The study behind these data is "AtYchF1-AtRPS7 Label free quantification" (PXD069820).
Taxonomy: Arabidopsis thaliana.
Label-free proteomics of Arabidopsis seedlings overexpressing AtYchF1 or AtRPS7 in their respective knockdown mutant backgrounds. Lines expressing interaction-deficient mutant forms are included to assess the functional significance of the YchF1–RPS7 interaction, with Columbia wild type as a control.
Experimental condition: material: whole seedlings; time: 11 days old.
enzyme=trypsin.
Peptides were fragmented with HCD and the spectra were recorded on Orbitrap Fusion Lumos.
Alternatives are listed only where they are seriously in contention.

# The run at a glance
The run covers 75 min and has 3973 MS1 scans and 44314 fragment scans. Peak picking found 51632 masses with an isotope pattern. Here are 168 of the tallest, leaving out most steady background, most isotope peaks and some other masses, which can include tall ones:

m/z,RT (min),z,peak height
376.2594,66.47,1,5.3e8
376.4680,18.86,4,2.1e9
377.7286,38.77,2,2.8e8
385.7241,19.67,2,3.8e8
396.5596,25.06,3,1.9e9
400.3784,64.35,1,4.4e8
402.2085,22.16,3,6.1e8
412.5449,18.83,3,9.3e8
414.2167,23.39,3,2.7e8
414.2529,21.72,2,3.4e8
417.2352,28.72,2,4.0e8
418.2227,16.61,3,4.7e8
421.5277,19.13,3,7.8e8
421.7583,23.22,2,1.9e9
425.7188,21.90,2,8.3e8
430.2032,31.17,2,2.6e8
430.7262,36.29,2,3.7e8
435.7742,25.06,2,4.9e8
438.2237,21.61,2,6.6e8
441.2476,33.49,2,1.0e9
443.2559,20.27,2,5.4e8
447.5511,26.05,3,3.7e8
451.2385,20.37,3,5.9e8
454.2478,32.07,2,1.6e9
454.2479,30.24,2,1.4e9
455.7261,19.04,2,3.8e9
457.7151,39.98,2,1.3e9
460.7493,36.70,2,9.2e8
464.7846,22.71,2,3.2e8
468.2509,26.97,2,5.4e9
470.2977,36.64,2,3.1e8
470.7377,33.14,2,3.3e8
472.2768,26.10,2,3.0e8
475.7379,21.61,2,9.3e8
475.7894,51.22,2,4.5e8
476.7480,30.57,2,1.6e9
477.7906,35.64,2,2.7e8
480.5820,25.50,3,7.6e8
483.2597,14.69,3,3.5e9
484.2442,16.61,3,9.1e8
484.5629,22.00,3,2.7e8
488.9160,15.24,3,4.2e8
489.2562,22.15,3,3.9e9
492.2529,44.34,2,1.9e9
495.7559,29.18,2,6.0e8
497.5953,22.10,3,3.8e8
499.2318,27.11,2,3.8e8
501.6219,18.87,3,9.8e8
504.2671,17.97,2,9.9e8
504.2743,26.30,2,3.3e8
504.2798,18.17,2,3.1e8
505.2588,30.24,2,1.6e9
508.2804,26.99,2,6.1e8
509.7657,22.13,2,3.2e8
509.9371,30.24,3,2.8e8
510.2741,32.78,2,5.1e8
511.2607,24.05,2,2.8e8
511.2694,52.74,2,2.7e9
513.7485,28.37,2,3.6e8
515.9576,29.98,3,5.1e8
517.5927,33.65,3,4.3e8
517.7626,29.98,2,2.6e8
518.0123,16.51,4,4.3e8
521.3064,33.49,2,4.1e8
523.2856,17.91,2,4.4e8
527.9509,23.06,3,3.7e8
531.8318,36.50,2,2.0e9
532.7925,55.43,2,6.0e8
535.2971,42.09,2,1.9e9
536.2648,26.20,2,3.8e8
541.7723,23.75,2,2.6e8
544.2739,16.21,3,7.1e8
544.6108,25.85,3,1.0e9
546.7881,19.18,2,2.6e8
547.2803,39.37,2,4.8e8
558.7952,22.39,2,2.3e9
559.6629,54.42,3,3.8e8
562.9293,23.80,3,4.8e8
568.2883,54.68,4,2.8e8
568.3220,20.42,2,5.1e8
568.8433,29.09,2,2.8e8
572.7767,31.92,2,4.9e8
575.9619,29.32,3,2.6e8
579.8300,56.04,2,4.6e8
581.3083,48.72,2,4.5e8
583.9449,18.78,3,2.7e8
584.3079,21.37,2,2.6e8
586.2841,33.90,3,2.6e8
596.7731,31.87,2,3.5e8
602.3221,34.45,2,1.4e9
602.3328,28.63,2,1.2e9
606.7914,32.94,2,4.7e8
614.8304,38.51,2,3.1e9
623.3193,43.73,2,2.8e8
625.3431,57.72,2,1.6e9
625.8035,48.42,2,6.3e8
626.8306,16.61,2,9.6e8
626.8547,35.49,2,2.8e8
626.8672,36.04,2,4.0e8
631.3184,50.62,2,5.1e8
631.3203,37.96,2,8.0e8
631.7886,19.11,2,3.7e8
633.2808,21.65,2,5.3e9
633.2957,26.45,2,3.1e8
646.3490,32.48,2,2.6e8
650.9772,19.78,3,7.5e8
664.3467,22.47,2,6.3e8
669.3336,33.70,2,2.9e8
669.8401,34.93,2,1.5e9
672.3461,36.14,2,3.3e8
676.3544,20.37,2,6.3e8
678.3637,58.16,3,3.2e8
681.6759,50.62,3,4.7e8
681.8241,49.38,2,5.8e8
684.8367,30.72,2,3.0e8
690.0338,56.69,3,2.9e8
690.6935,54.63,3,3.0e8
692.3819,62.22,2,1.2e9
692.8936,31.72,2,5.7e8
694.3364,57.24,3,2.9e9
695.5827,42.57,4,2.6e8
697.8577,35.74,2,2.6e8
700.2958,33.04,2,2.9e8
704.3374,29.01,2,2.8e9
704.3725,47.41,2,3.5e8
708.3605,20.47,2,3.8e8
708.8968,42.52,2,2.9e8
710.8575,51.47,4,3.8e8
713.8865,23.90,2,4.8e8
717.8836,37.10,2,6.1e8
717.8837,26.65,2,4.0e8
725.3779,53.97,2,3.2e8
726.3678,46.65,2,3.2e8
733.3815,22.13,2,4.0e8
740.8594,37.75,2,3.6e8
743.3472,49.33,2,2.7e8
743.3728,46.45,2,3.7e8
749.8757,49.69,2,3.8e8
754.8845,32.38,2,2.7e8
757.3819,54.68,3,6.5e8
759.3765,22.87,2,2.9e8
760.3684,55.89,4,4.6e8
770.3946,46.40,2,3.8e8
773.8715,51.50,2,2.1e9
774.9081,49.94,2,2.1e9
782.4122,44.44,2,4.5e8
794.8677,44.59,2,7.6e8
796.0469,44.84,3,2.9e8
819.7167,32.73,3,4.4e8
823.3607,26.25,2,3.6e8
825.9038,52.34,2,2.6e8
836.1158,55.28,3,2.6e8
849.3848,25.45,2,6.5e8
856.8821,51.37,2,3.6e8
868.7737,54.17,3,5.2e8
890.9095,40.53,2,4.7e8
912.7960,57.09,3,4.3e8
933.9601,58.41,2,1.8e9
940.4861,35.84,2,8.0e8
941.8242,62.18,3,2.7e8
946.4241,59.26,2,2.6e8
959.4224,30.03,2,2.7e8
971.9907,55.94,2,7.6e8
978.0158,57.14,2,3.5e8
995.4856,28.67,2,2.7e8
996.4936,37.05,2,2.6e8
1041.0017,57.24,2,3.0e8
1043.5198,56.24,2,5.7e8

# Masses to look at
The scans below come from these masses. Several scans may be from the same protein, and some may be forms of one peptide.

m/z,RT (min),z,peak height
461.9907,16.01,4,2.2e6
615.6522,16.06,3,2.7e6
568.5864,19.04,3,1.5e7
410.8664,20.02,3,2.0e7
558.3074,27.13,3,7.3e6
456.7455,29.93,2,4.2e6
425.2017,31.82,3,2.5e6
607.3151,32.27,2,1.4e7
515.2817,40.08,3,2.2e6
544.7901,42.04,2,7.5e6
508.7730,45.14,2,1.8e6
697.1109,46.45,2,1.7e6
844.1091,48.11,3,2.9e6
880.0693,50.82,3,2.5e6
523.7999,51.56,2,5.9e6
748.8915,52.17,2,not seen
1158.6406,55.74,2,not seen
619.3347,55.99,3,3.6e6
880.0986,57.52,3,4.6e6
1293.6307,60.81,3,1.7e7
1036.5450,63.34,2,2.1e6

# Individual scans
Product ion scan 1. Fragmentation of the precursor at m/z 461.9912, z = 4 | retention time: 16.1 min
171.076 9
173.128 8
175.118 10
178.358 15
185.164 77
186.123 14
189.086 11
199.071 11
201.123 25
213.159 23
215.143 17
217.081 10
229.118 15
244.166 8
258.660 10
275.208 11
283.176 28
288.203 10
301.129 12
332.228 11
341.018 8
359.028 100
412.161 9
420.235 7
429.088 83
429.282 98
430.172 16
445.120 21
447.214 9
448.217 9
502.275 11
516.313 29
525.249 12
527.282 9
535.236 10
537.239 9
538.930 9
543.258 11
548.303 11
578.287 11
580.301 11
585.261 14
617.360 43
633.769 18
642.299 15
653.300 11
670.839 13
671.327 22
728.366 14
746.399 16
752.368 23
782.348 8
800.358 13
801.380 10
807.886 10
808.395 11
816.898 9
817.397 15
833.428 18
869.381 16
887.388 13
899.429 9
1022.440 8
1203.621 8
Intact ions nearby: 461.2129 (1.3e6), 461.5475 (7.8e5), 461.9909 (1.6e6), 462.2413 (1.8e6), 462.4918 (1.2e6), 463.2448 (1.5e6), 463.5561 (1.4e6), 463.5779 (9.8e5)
Possible identities: {"IVEYHIQESETSPGKK": 0.99}
Peaks accounted for: 185.164 is a2, 213.159 is b2, 215.143 is y4++, 258.660 is y5++, 275.208 is y2, 283.176 is PGK internal, 332.228 is y3, 412.161 is EYH-H2O internal, 429.282 is y4, 430.172 is EYH internal, 516.313 is y5, 543.258 is EYHI internal, 617.360 is y6, 670.839 is y12++, 746.399 is y7, 752.368 is y13++, 807.886 is y14-H2O++, 808.395 is y14-H2O++ M+1, 816.898 is y14++, 817.397 is y14++ M+1, 833.428 is y8, 1203.621 is y11

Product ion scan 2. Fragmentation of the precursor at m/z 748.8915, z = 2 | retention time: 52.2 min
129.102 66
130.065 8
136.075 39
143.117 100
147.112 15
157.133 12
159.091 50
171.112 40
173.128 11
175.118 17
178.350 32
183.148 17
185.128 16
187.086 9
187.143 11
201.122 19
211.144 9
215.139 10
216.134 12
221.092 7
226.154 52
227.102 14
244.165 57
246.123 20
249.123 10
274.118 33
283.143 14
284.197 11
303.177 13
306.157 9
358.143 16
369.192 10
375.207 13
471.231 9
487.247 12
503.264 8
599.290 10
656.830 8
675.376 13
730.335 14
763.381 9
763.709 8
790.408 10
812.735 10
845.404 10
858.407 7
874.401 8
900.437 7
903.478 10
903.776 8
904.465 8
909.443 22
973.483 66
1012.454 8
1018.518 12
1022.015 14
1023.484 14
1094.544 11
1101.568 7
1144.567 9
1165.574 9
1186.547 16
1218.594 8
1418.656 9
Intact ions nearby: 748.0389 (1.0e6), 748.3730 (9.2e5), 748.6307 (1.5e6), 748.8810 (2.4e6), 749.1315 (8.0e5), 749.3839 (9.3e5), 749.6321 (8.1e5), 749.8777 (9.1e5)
Possible identities: {"ALFFDLDGISDRK": 0.90}
Peaks accounted for: 129.102 is y1-H2O, 147.112 is y1, 157.133 is a2, 185.128 is b2, 656.830 is y11++, 675.376 is y6, 790.408 is y7, 903.478 is y8, 1018.518 is y9, 1165.574 is y10

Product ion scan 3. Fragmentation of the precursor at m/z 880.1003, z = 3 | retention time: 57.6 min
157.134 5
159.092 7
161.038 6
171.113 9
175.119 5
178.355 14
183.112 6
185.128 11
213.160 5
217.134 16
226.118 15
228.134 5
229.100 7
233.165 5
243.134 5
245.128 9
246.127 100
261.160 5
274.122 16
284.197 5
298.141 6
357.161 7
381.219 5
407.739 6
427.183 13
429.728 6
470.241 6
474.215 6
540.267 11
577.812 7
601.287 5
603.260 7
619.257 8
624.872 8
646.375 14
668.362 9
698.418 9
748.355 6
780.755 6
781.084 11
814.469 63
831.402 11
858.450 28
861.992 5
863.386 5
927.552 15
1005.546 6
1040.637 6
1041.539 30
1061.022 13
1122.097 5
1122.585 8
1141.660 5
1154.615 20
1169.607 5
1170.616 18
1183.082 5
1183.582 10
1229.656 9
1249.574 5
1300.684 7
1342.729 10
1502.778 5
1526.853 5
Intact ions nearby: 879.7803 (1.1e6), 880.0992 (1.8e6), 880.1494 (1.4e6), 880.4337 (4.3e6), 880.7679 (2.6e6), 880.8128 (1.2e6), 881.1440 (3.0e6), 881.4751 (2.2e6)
Possible identities: {"C[Carbamidomethyl]IPFPQMFDSC[Carbamidomethyl]NTLLPAEELKK": 0.90}
Peaks accounted for: 246.127 is a2, 274.122 is b2, 298.141 is PAE internal, 357.161 is PQM internal, 407.739 is y7++, 427.183 is PAEE internal, 470.241 is PFPQ internal, 540.267 is PAEEL internal, 619.257 is PQMFD internal, 646.375 is y5, 668.362 is PAEELK internal, 814.469 is y7, 927.552 is y8, 1040.637 is y9, 1061.022 is y18++, 1183.082 is y20++, 1183.582 is y20++ M+1, 1502.778 is y13
Looks chimeric with: VALFNSDGNPVAILSDIEIYKHPK/3 at m/z 880.81, with 171.113 is b2, 284.197 is b3, 1229.656 is y10, 1342.729 is y11, 1526.853 is y13

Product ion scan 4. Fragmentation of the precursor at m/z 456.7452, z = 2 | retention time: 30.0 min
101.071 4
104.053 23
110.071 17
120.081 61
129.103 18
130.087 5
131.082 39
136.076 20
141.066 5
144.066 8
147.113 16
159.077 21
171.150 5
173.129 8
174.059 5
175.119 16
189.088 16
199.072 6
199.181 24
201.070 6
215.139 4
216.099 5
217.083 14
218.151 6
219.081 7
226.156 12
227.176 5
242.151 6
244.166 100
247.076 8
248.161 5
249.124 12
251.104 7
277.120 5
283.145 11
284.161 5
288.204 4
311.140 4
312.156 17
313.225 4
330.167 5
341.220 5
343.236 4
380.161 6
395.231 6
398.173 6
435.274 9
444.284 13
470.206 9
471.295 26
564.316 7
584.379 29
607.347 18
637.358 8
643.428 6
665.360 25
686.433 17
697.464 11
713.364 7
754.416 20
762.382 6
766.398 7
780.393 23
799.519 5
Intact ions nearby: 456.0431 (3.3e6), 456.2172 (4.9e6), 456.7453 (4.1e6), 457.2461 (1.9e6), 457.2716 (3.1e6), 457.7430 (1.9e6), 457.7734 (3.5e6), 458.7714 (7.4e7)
Possible identities: {"SAFYSLPK": 0.99}
Peaks accounted for: 120.081 is imm F, 129.103 is y1-H2O, 130.087 is y1-NH3, 131.082 is a2, 136.076 is imm Y, 141.066 is b2-H2O, 147.113 is y1, 159.077 is b2, 226.156 is y2-H2O, 244.166 is y2, 380.161 is FYS-H2O internal, 398.173 is FYS internal, 444.284 is y4, 607.347 is y5, 754.416 is y6
Looks chimeric with: MDTEFLR/2 at m/z 456.22, with 175.119 is y1, 247.076 is b2, 288.204 is y2, 435.274 is y3, 564.316 is y4, 665.360 is y5, 780.393 is y6

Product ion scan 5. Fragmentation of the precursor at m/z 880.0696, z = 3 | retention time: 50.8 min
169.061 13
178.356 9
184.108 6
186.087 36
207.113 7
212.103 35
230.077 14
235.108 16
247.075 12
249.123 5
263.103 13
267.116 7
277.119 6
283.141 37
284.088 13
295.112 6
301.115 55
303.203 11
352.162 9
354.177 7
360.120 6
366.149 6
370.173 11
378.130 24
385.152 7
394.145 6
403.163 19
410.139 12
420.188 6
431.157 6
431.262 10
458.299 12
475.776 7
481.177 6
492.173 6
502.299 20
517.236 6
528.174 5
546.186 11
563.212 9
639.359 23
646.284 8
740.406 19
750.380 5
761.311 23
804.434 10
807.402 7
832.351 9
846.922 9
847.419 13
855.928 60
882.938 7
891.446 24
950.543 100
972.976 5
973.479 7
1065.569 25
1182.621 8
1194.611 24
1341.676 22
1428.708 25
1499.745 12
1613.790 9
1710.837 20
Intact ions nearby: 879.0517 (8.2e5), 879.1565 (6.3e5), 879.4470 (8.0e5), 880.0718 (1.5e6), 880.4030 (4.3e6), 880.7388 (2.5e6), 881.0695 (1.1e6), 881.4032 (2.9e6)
Possible identities: {"ANDFDMYAPNASFEDPLTHAQGVK": 0.99}
Peaks accounted for: 169.061 is b2-NH3, 184.108 is PN-CO internal, 186.087 is b2, 207.113 is YA-CO internal, 212.103 is PN internal, 230.077 is ND internal, 235.108 is YA internal, 247.075 is DM internal, 249.123 is FE-CO internal, 263.103 is DF internal, 267.116 is MY-CO internal, 277.119 is FE internal, 283.141 is APN internal, 284.088 is b3-NH3, 295.112 is MY internal, 301.115 is b3, 303.203 is y3, 354.177 is APNA internal, 366.149 is MYA internal, 370.173 is PNAS internal, 378.130 is DFD internal, 394.145 is FDM internal, 410.139 is DMY internal, 420.188 is NASF internal, 431.157 is b4-NH3, 431.262 is y4, 475.776 is y9++, 481.177 is DMYA internal, 492.173 is NDFD internal, 502.299 is y5, 546.186 is b5-NH3, 563.212 is b5, 639.359 is y6, 646.284 is PNASFE internal, 740.406 is y7, 750.380 is y14++, 807.402 is y15++, 846.922 is y16-H2O++, 847.419 is y16-NH3++, 855.928 is y16++, 882.938 is y17-NH3++, 891.446 is y17++, 950.543 is y9, 972.976 is y18++, 973.479 is y18++ M+1, 1065.569 is y10, 1194.611 is y11, 1341.676 is y12, 1428.708 is y13, 1499.745 is y14, 1613.790 is y15, 1710.837 is y16

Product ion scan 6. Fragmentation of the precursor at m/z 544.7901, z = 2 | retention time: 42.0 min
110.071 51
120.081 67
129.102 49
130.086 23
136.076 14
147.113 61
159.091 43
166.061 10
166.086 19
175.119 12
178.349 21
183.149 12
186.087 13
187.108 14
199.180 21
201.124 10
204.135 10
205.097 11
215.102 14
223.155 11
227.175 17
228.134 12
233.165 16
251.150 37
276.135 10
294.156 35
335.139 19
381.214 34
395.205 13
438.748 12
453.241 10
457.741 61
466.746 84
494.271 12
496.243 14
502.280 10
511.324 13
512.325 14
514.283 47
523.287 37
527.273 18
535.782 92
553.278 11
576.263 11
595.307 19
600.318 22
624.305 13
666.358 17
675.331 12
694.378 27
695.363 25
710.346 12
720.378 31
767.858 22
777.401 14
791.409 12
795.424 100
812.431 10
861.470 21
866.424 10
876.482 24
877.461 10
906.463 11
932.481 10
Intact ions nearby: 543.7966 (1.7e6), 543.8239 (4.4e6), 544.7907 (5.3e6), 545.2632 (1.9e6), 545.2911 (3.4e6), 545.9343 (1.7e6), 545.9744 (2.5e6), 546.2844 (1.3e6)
Possible identities: {"[Carbamyl]-LHTVVDSFK": 0.85}
Peaks accounted for: 110.071 is imm H, 120.081 is imm F, 129.102 is a1, 130.086 is y1-NH3, 147.113 is y1, 187.108 is VD-CO internal, 201.124 is TV internal, 215.102 is VD internal, 294.156 is b2, 381.214 is y3, 395.205 is b3, 457.741 is y8-H2O++, 466.746 is y8++, 494.271 is b4, 496.243 is y4, 535.782 is precursor-H2O++, 595.307 is y5, 694.378 is y6, 795.424 is y7, 932.481 is y8

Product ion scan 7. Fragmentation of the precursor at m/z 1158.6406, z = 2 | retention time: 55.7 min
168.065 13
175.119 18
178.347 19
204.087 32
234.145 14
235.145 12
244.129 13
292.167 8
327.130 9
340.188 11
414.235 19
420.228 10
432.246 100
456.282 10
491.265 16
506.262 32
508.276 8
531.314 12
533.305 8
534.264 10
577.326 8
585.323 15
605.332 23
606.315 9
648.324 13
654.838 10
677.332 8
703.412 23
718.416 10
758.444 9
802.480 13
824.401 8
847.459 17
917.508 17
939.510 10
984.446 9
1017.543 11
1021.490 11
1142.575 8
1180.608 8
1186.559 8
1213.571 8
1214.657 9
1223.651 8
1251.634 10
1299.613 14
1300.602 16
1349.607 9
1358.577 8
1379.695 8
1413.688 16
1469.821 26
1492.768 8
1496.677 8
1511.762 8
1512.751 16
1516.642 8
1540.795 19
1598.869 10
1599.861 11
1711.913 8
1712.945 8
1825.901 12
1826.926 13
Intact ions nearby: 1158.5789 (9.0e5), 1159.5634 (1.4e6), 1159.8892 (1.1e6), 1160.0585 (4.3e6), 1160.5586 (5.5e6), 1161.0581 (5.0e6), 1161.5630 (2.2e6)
Possible identities: {"VYKDVIEPLESVSVNLVPTSK": 0.90}
Peaks accounted for: 234.145 is y2, 235.145 is a2, 340.188 is IEP internal, 414.235 is y4-H2O, 432.246 is y4, 456.282 is KDVI internal, 506.262 is b4, 531.314 is y5, 605.332 is b5, 718.416 is b6, 758.444 is y7, 847.459 is b7, 1469.821 is y14, 1598.869 is y15, 1599.861 is y15 M+1

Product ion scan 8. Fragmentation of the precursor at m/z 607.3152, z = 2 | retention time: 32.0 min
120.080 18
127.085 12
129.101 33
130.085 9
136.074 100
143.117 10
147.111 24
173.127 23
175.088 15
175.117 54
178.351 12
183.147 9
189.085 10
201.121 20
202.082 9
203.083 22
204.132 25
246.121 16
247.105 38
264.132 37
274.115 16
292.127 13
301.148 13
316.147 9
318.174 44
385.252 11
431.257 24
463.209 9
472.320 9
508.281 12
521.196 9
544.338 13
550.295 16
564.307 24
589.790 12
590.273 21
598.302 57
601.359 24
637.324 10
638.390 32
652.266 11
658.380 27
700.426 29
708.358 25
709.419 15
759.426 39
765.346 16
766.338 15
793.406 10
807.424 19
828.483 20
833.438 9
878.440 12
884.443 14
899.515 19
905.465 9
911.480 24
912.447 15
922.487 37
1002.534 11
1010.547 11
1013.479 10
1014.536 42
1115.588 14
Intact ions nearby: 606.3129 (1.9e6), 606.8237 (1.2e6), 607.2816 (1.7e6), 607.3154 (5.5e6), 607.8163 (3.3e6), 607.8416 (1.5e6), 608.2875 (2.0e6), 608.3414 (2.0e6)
Possible identities: {"QYYTNLLNGK": 0.99}
Peaks accounted for: 129.101 is y1-H2O, 130.085 is y1-NH3, 136.074 is imm Y, 147.111 is y1, 204.132 is y2, 264.132 is a2, 274.115 is b2-H2O, 292.127 is b2, 301.148 is y3-NH3, 318.174 is y3, 431.257 is y4, 544.338 is y5, 598.302 is precursor-H2O++, 652.266 is b5-H2O, 658.380 is y6, 759.426 is y7, 765.346 is b6-H2O, 766.338 is b6-NH3, 878.440 is b7-H2O, 905.465 is y8-NH3, 922.487 is y8
Looks chimeric with: VTDAQVEIAIR/2 at m/z 607.84, with 175.117 is y1, 201.121 is b2, 316.147 is b3, 472.320 is y4, 601.359 is y5, 700.426 is y6, 828.483 is y7, 1115.588 is y10

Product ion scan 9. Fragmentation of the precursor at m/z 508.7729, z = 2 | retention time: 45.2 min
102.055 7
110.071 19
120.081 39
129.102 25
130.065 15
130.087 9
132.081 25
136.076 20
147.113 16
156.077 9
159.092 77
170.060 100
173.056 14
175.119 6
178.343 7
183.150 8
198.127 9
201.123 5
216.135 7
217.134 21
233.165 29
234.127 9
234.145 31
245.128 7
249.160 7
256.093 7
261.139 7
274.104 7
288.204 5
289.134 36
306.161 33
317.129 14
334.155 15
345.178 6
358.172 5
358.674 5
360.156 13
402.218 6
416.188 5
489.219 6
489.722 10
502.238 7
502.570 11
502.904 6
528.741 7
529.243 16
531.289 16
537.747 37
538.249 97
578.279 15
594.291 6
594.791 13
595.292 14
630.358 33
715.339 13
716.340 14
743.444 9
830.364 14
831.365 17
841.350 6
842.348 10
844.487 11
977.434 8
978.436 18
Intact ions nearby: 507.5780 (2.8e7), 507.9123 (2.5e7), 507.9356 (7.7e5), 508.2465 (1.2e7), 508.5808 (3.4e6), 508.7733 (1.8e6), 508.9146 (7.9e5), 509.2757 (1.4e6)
Possible identities: {"GDTIVNELR": 0.90}
Peaks accounted for: 102.055 is imm E, 173.056 is b2, 175.119 is y1, 256.093 is b3-H2O, 274.104 is b3, 288.204 is y2, 531.289 is y4, 630.358 is y5, 743.444 is y6, 844.487 is y7

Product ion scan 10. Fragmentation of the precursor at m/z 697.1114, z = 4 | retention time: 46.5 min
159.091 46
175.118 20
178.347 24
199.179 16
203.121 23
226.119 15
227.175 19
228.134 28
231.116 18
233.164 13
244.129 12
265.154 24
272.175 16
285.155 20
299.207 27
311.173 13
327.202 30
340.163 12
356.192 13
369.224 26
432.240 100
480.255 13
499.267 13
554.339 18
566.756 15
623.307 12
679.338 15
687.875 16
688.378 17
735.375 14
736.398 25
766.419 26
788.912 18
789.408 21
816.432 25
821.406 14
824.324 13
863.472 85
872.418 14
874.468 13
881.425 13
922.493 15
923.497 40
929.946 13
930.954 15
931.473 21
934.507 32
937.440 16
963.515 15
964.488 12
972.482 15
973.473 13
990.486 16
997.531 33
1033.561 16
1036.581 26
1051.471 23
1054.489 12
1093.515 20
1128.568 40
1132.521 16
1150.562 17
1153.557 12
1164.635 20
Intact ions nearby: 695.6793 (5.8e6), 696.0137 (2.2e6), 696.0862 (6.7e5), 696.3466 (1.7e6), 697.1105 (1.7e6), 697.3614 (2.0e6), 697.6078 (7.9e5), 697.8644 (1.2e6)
Possible identities: unknown

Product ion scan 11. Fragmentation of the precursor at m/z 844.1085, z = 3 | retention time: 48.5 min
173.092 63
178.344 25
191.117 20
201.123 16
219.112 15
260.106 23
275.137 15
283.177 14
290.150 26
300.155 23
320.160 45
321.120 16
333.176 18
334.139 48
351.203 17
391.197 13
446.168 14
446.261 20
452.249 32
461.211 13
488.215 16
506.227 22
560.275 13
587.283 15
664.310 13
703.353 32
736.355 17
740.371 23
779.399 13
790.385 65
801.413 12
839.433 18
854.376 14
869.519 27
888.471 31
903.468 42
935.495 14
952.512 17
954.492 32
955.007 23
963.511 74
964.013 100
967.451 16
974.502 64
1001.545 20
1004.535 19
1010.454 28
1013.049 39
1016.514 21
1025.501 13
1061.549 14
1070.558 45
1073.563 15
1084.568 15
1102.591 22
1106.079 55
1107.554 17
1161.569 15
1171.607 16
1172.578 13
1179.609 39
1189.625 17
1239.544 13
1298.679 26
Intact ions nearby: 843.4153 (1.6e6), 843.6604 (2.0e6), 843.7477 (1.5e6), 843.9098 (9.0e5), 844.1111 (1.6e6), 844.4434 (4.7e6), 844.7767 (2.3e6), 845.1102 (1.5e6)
Possible identities: {"TAFADVGLNRPSDLVALSGGHTFGK": 0.99}
Peaks accounted for: 173.092 is b2, 191.117 is AF-CO internal, 201.123 is LS internal, 219.112 is AF internal, 290.150 is AFA internal, 320.160 is b3, 334.139 is FAD internal, 351.203 is y3, 391.197 is b4, 452.249 is y4, 488.215 is b5-H2O, 506.227 is b5, 587.283 is b6-H2O, 664.310 is b13-NH3++, 703.353 is y7, 790.385 is y8, 903.468 is y9, 955.007 is y19-NH3++, 963.511 is y19++, 964.013 is y19++ M+1, 974.502 is y10, 1004.535 is y20-NH3++, 1013.049 is y20++, 1061.549 is y21-H2O++, 1070.558 is y21++, 1073.563 is y11, 1106.079 is y22++, 1179.609 is y23++

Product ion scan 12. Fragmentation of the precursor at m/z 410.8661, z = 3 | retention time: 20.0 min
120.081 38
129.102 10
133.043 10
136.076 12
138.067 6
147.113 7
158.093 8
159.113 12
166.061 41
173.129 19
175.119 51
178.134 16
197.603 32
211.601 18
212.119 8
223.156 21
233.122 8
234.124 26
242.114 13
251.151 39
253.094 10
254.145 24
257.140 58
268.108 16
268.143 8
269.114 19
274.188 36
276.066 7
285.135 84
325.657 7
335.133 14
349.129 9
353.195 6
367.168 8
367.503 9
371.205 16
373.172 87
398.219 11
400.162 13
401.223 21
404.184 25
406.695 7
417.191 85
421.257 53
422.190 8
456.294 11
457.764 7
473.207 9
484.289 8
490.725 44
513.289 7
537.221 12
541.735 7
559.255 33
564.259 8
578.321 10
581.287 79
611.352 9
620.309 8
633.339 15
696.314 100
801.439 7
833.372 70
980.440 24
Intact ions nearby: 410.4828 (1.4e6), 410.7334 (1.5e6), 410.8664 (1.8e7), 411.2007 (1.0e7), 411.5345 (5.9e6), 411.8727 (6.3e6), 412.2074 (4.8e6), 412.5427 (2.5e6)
Possible identities: {"LHFHDC[Carbamidomethyl]FVR": 0.99}
Peaks accounted for: 120.081 is imm F, 133.043 is imm C(cam), 158.093 is y1-NH3, 175.119 is y1, 223.156 is a2, 251.151 is b2, 253.094 is HD internal, 257.140 is HF-CO internal, 268.143 is b4++, 274.188 is y2, 276.066 is DC[Carbamidomethyl] internal, 285.135 is HF internal, 325.657 is b5++, 373.172 is y8+++, 398.219 is b3, 400.162 is FHD internal, 417.191 is y6++, 421.257 is y3, 490.725 is y7++, 537.221 is HFHD internal, 559.255 is y8++, 564.259 is y4-NH3, 581.287 is y4, 696.314 is y5, 833.372 is y6, 980.440 is y7

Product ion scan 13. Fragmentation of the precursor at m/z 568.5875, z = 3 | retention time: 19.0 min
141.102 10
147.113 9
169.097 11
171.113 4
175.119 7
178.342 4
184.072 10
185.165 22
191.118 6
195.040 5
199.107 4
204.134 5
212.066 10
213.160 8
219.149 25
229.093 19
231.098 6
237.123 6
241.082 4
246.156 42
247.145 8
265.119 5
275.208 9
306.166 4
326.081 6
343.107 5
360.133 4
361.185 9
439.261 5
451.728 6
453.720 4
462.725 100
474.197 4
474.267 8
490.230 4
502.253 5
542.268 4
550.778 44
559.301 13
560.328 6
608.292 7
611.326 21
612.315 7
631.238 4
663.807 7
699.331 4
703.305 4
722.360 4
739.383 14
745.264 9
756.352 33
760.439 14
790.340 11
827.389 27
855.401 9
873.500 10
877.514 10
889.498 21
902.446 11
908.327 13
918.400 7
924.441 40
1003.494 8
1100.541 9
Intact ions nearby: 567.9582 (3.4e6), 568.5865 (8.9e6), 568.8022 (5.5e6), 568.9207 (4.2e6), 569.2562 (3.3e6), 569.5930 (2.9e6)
Possible identities: {"NNMEDPTYQHIDAR": 0.99}
Peaks accounted for: 175.119 is y1, 212.066 is b2-NH3, 229.093 is b2, 246.156 is y2, 306.166 is y5++, 343.107 is b3-NH3, 360.133 is b3, 361.185 is y3, 451.728 is y7++, 474.267 is y4, 490.230 is PTYQ internal, 502.253 is y8++, 542.268 is y9-NH3++, 550.778 is y9++, 608.292 is y10++, 611.326 is y5, 663.807 is y11-H2O++, 722.360 is y6-NH3, 739.383 is y6, 902.446 is y7, 1003.494 is y8, 1100.541 is y9
Looks chimeric with: VIPAGSSSSFGK/2 at m/z 568.80, with 147.113 is y1, 204.134 is y2, 213.160 is b2, 699.331 is y7, 756.352 is y8, 827.389 is y9, 924.441 is y10

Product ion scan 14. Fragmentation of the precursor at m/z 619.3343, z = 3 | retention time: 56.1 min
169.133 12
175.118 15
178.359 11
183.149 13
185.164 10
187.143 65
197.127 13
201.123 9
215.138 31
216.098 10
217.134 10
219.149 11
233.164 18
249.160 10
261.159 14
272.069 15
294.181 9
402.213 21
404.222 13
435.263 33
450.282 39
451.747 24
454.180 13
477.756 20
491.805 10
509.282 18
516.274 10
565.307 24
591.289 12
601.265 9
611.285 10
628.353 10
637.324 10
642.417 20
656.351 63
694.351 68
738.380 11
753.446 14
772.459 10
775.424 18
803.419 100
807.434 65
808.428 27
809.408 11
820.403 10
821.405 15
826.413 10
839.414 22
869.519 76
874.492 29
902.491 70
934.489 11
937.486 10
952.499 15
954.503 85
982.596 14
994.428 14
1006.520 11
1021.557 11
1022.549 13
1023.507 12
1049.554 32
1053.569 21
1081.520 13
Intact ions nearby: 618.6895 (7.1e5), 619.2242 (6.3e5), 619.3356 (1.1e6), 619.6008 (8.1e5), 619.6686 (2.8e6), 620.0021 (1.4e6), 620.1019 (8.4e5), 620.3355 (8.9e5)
Possible identities: {"RPPSAFFVFLEDFRK": 0.99}
Peaks accounted for: 217.134 is y3-NH3++, 233.164 is FL-CO internal, 261.159 is FL internal, 402.213 is b7++, 404.222 is y6++, 450.282 is y3, 451.747 is b8++, 477.756 is y7++, 509.282 is b5, 516.274 is b9-H2O++, 565.307 is y4, 628.353 is a6, 656.351 is b6, 694.351 is y5, 775.424 is a7, 803.419 is b7, 807.434 is y6, 874.492 is a8, 902.491 is b8, 954.503 is y7, 1021.557 is a9, 1049.554 is b9, 1053.569 is y8

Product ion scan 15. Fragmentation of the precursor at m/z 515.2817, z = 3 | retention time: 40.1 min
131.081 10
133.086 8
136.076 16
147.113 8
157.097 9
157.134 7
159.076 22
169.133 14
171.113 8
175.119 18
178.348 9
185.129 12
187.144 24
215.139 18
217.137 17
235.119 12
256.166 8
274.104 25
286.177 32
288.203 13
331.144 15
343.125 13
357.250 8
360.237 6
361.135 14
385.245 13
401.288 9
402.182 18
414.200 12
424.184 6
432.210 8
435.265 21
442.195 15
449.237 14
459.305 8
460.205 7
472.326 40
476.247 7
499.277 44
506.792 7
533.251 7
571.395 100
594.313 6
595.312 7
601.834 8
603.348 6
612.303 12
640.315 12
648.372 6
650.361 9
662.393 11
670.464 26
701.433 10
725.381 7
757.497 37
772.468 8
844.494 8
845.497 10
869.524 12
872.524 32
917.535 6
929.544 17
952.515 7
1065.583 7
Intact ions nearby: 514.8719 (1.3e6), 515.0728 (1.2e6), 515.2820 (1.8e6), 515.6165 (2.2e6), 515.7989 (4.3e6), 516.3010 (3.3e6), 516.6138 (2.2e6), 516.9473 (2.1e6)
Possible identities: {"IMPHLLNLYGSSAK": 0.90}
Peaks accounted for: 136.076 is imm Y, 147.113 is y1, 217.137 is a2, 432.210 is y5-NH3, 449.237 is y5, 601.834 is y11++, 612.303 is y6, 650.361 is y12++, 725.381 is y7, 952.515 is y9
Looks chimeric with: TGDSVVALLR/2 at m/z 515.80, with 159.076 is b2, 175.119 is y1, 274.104 is b3, 288.203 is y2, 361.135 is b4, 401.288 is y3, 460.205 is b5, 472.326 is y4, 571.395 is y5, 670.464 is y6, 757.497 is y7, 872.524 is y8, 929.544 is y9

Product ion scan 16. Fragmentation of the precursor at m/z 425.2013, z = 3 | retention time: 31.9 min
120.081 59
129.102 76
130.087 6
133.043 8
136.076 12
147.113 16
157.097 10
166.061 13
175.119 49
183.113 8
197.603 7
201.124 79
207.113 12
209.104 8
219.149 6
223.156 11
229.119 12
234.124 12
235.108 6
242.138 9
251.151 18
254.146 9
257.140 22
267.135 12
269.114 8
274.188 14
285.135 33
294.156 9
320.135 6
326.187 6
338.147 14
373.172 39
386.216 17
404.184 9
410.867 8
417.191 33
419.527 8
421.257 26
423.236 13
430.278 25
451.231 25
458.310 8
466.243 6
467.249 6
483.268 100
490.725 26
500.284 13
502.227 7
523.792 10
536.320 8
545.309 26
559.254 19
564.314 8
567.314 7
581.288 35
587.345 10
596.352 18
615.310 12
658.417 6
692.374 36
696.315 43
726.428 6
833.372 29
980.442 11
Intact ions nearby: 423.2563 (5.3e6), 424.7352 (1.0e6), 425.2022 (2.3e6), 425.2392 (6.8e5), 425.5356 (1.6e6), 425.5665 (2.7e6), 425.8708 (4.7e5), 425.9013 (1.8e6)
Relative to scan 12, the neutral mass is about 43.01 Da heavier. Recurring here: scan 12's y4, y5, y6, y6++, y7, y7++, y8++ and y8+++. Moved by the same mass: that scan's b2 to 294.156.
Possible identities: {"[Carbamyl]-LHFHDC[Carbamidomethyl]FVR": 0.85}
Peaks accounted for: 120.081 is imm F, 129.102 is a1, 133.043 is imm C(cam), 157.097 is b1, 175.119 is y1, 274.188 is y2, 294.156 is b2, 373.172 is y8+++, 417.191 is y6++, 419.527 is precursor-NH3+++, 421.257 is y3, 490.725 is y7++, 559.254 is y8++, 581.288 is y4, 696.315 is y5, 833.372 is y6, 980.442 is y7

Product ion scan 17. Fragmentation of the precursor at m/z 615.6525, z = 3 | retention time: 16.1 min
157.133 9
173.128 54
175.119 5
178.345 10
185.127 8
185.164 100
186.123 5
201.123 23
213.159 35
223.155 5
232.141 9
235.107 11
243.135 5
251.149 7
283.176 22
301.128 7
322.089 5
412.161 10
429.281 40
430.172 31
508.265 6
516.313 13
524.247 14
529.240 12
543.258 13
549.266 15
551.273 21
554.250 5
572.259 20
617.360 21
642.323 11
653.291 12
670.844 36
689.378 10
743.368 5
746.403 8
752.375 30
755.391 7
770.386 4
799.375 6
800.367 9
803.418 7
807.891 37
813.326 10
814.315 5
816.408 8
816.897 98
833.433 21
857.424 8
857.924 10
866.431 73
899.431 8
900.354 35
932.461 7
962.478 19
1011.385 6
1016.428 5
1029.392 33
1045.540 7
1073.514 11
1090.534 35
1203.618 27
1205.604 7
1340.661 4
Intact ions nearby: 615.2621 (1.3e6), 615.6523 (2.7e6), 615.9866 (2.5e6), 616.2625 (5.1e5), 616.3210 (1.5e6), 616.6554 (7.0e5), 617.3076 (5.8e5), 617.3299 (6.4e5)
Same neutral mass as scan 1, in a different charge state and at about the same time. Recurring here: scan 1's y5, y6, y7, y8, y11, y12++, y13++ and y14++.
Possible identities: {"IVEYHIQESETSPGKK": 0.99}
Peaks accounted for: 185.164 is a2, 186.123 is GK internal, 213.159 is b2, 223.155 is HI-CO internal, 251.149 is HI internal, 283.176 is PGK internal, 301.128 is YH internal, 412.161 is EYH-H2O internal, 429.281 is y4, 430.172 is EYH internal, 516.313 is y5, 529.240 is VEYH internal, 543.258 is EYHI internal, 617.360 is y6, 642.323 is b5, 670.844 is y12++, 743.368 is y13-H2O++, 746.403 is y7, 752.375 is y13++, 807.891 is y14-H2O++, 816.408 is y8-NH3, 816.897 is y14++, 833.433 is y8, 857.424 is y15-H2O++, 857.924 is y15-NH3++, 866.431 is y15++, 962.478 is y9, 1073.514 is y10-NH3, 1090.534 is y10, 1203.618 is y11

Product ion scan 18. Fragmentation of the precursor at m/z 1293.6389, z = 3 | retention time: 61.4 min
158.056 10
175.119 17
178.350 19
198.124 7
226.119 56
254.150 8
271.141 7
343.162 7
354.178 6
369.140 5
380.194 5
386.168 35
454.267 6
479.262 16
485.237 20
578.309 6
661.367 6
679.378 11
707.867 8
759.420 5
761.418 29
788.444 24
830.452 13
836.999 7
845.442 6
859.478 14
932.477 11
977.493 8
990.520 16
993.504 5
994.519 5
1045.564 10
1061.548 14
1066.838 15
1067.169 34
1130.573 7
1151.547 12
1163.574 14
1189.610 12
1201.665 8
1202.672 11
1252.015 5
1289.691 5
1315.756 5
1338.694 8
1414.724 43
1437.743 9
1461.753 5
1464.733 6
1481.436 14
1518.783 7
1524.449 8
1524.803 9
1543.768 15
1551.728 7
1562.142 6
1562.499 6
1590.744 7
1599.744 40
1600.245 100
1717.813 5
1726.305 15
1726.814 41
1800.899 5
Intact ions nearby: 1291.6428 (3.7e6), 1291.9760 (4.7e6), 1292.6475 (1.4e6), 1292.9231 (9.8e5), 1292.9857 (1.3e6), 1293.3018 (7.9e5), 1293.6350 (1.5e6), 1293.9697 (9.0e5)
Possible identities: {"VDKETLEMLASLGMSDTSGISAVEPQQAMAPIAAFGGR": 0.90}
Peaks accounted for: 175.119 is y1, 354.178 is PQQ internal, 578.309 is y6, 707.867 is y14++, 788.444 is y8, 859.478 is y9, 977.493 is y20-NH3++, 990.520 is y10, 1061.548 is y11, 1130.573 is b10, 1189.610 is y12, 1414.724 is y14, 1543.768 is y15, 1800.899 is y18

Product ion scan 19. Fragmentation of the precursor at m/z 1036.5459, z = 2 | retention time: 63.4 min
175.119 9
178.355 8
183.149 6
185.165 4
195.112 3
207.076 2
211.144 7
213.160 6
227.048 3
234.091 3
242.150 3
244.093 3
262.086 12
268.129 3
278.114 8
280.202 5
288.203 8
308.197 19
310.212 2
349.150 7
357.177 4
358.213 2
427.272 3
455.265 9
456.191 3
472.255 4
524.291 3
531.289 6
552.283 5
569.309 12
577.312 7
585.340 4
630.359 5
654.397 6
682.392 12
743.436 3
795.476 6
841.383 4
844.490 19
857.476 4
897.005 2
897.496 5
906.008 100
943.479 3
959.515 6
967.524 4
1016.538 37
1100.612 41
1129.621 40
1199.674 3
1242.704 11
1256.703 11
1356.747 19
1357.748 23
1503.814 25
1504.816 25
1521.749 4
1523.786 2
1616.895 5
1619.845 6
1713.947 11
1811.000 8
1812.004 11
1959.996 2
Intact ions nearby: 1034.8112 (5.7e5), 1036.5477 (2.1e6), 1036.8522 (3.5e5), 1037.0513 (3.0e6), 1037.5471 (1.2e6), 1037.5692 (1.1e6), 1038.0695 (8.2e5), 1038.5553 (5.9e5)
Compared with scan 9, the neutral mass is about 1055.55 Da heavier. Shared peaks include scan 9's y1, y2, y4, y5, y6 and y7.
Possible identities: {"TC[Carbamidomethyl]PPIFNIIGDTIVNELR": 0.99}
Peaks accounted for: 175.119 is y1, 183.149 is PI-CO internal, 185.165 is IV-CO internal, 195.112 is PP internal, 211.144 is PI internal, 213.160 is IV internal, 234.091 is a2, 244.093 is NE internal, 262.086 is b2, 288.203 is y2, 308.197 is PPI internal, 357.177 is NEL internal, 358.213 is PIF internal, 455.265 is PPIF internal, 456.191 is b4, 472.255 is PIFN internal, 531.289 is y4, 569.309 is PPIFN internal, 585.340 is PIFNI internal, 630.359 is y5, 682.392 is PPIFNI internal, 743.436 is y6, 844.490 is y7, 857.476 is y15++, 897.005 is y16-H2O++, 897.496 is y16-NH3++, 906.008 is y16++, 943.479 is b8, 959.515 is y8, 1016.538 is y9, 1129.621 is y10, 1242.704 is y11, 1356.747 is y12, 1357.748 is y12 M+1, 1503.814 is y13, 1504.816 is y13 M+1, 1523.786 is b14-H2O, 1616.895 is y14, 1713.947 is y15, 1811.000 is y16, 1812.004 is y16 M+1

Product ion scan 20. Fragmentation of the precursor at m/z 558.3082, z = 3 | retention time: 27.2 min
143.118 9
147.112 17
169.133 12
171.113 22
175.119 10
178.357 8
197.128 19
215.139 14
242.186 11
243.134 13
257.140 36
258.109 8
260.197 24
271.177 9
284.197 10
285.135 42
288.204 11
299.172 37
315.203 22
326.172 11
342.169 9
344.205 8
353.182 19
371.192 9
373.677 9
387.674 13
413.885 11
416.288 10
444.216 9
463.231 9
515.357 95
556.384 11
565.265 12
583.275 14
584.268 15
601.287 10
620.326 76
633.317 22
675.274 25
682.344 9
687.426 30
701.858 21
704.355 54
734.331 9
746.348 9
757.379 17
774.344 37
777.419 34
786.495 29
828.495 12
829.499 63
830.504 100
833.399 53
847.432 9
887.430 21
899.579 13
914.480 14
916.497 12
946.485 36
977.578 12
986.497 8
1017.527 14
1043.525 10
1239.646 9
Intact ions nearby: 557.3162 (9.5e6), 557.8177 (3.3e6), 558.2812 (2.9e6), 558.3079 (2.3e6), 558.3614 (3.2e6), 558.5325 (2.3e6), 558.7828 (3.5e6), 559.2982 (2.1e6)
Possible identities: {"RPTC[Carbamidomethyl]C[Carbamidomethyl]VLVMLKPAK": 0.99}
Peaks accounted for: 147.112 is y1, 315.203 is y3, 387.674 is b6++, 444.216 is b7++, 556.384 is y5, 675.274 is b5, 687.426 is y6, 746.348 is a6, 774.344 is b6, 786.495 is y7, 887.430 is b7, 899.579 is y8, 986.497 is b8
Looks chimeric with: VALEAC[Carbamidomethyl]VQAR/2 at m/z 558.80, with 171.113 is b2, 175.119 is y1, 284.197 is b3, 633.317 is y5, 704.355 is y6, 833.399 is y7, 946.485 is y8, 1017.527 is y9

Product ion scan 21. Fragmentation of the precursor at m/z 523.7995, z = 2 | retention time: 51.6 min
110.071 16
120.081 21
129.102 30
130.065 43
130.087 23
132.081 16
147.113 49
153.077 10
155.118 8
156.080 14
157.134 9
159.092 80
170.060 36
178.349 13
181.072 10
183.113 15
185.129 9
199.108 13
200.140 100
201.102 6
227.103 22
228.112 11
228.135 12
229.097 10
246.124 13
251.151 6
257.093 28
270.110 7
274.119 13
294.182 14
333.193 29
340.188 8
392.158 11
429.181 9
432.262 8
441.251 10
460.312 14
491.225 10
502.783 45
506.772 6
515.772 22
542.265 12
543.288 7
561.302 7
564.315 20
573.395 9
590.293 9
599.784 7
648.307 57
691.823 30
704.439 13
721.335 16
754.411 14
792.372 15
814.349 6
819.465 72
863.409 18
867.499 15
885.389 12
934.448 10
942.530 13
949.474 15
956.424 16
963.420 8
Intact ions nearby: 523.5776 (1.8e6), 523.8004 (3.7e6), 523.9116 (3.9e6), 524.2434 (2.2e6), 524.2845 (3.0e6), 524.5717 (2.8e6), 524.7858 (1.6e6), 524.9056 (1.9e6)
Possible identities: {"NIDMISLIK": 0.99}
Peaks accounted for: 129.102 is y1-H2O, 130.087 is y1-NH3, 147.113 is y1, 200.140 is a2, 228.135 is b2, 460.312 is y4, 573.395 is y5, 704.439 is y6, 819.465 is y7

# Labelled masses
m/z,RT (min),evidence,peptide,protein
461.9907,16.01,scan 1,IVEYHIQESETSPGKK,MUK11.15
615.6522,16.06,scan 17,IVEYHIQESETSPGKK,MUK11.15
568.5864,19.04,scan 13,NNMEDPTYQHIDAR,STR1
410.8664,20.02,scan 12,LHFHDC[Carbamidomethyl]FVR,PER23 (or a close relative)
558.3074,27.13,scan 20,RPTC[Carbamidomethyl]C[Carbamidomethyl]VLVMLKPAK,At5g08180
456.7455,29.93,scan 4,SAFYSLPK,MUK11.15
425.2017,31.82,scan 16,[Carbamyl]-LHFHDC[Carbamidomethyl]FVR,PER23 (or a close relative)
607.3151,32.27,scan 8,QYYTNLLNGK,PER23
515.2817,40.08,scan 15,IMPHLLNLYGSSAK,MUK11.15
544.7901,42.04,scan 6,[Carbamyl]-LHTVVDSFK,PPL1
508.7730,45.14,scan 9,GDTIVNELR,PER23
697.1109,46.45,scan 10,unknown,-
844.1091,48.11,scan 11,TAFADVGLNRPSDLVALSGGHTFGK,PER23
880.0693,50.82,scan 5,ANDFDMYAPNASFEDPLTHAQGVK,MUK11.15
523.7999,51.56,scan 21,NIDMISLIK,MUK11.15
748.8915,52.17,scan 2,ALFFDLDGISDRK,STR1
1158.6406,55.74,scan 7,VYKDVIEPLESVSVNLVPTSK,PPL1
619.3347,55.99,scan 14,RPPSAFFVFLEDFRK,HMGB4
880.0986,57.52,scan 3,C[Carbamidomethyl]IPFPQMFDSC[Carbamidomethyl]NTLLPAEELKK,STR1
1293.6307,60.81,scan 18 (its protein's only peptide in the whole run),VDKETLEMLASLGMSDTSGISAVEPQQAMAPIAAFGGR,RPS17B (rests on one peptide)
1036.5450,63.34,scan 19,TC[Carbamidomethyl]PPIFNIIGDTIVNELR,PER23

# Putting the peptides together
- Scans 1, 4, 5, 15, 17 and 21: 5 peptides of Nuclear transport factor 2 (NTF2) family protein (MUK11.15, Q9FMC7). These scans cover residues 25-62, 66-73, 80-95 and 111-119 of its 178 residues.
- Scans 2, 3 and 13: 3 peptides of Thiosulfate/3-mercaptopyruvate sulfurtransferase 1, mitochondrial (STR1, O64530). These scans cover residues 123-135, 256-269 and 295-316 of its 379 residues.
- Scans 6 and 7: 2 peptides of PsbP-like protein 1, chloroplastic (PPL1, P82538). These scans cover residues 110-130 and 219-227 of its 230 residues.
- Scans 8, 9, 11, 12, 16 and 19: 5 peptides of Peroxidase 23 (PER23, O80912). These scans cover residues 39-56, 68-76, 179-203 and 261-270 of its 349 residues. 1 of the peptides could also come from a close relative.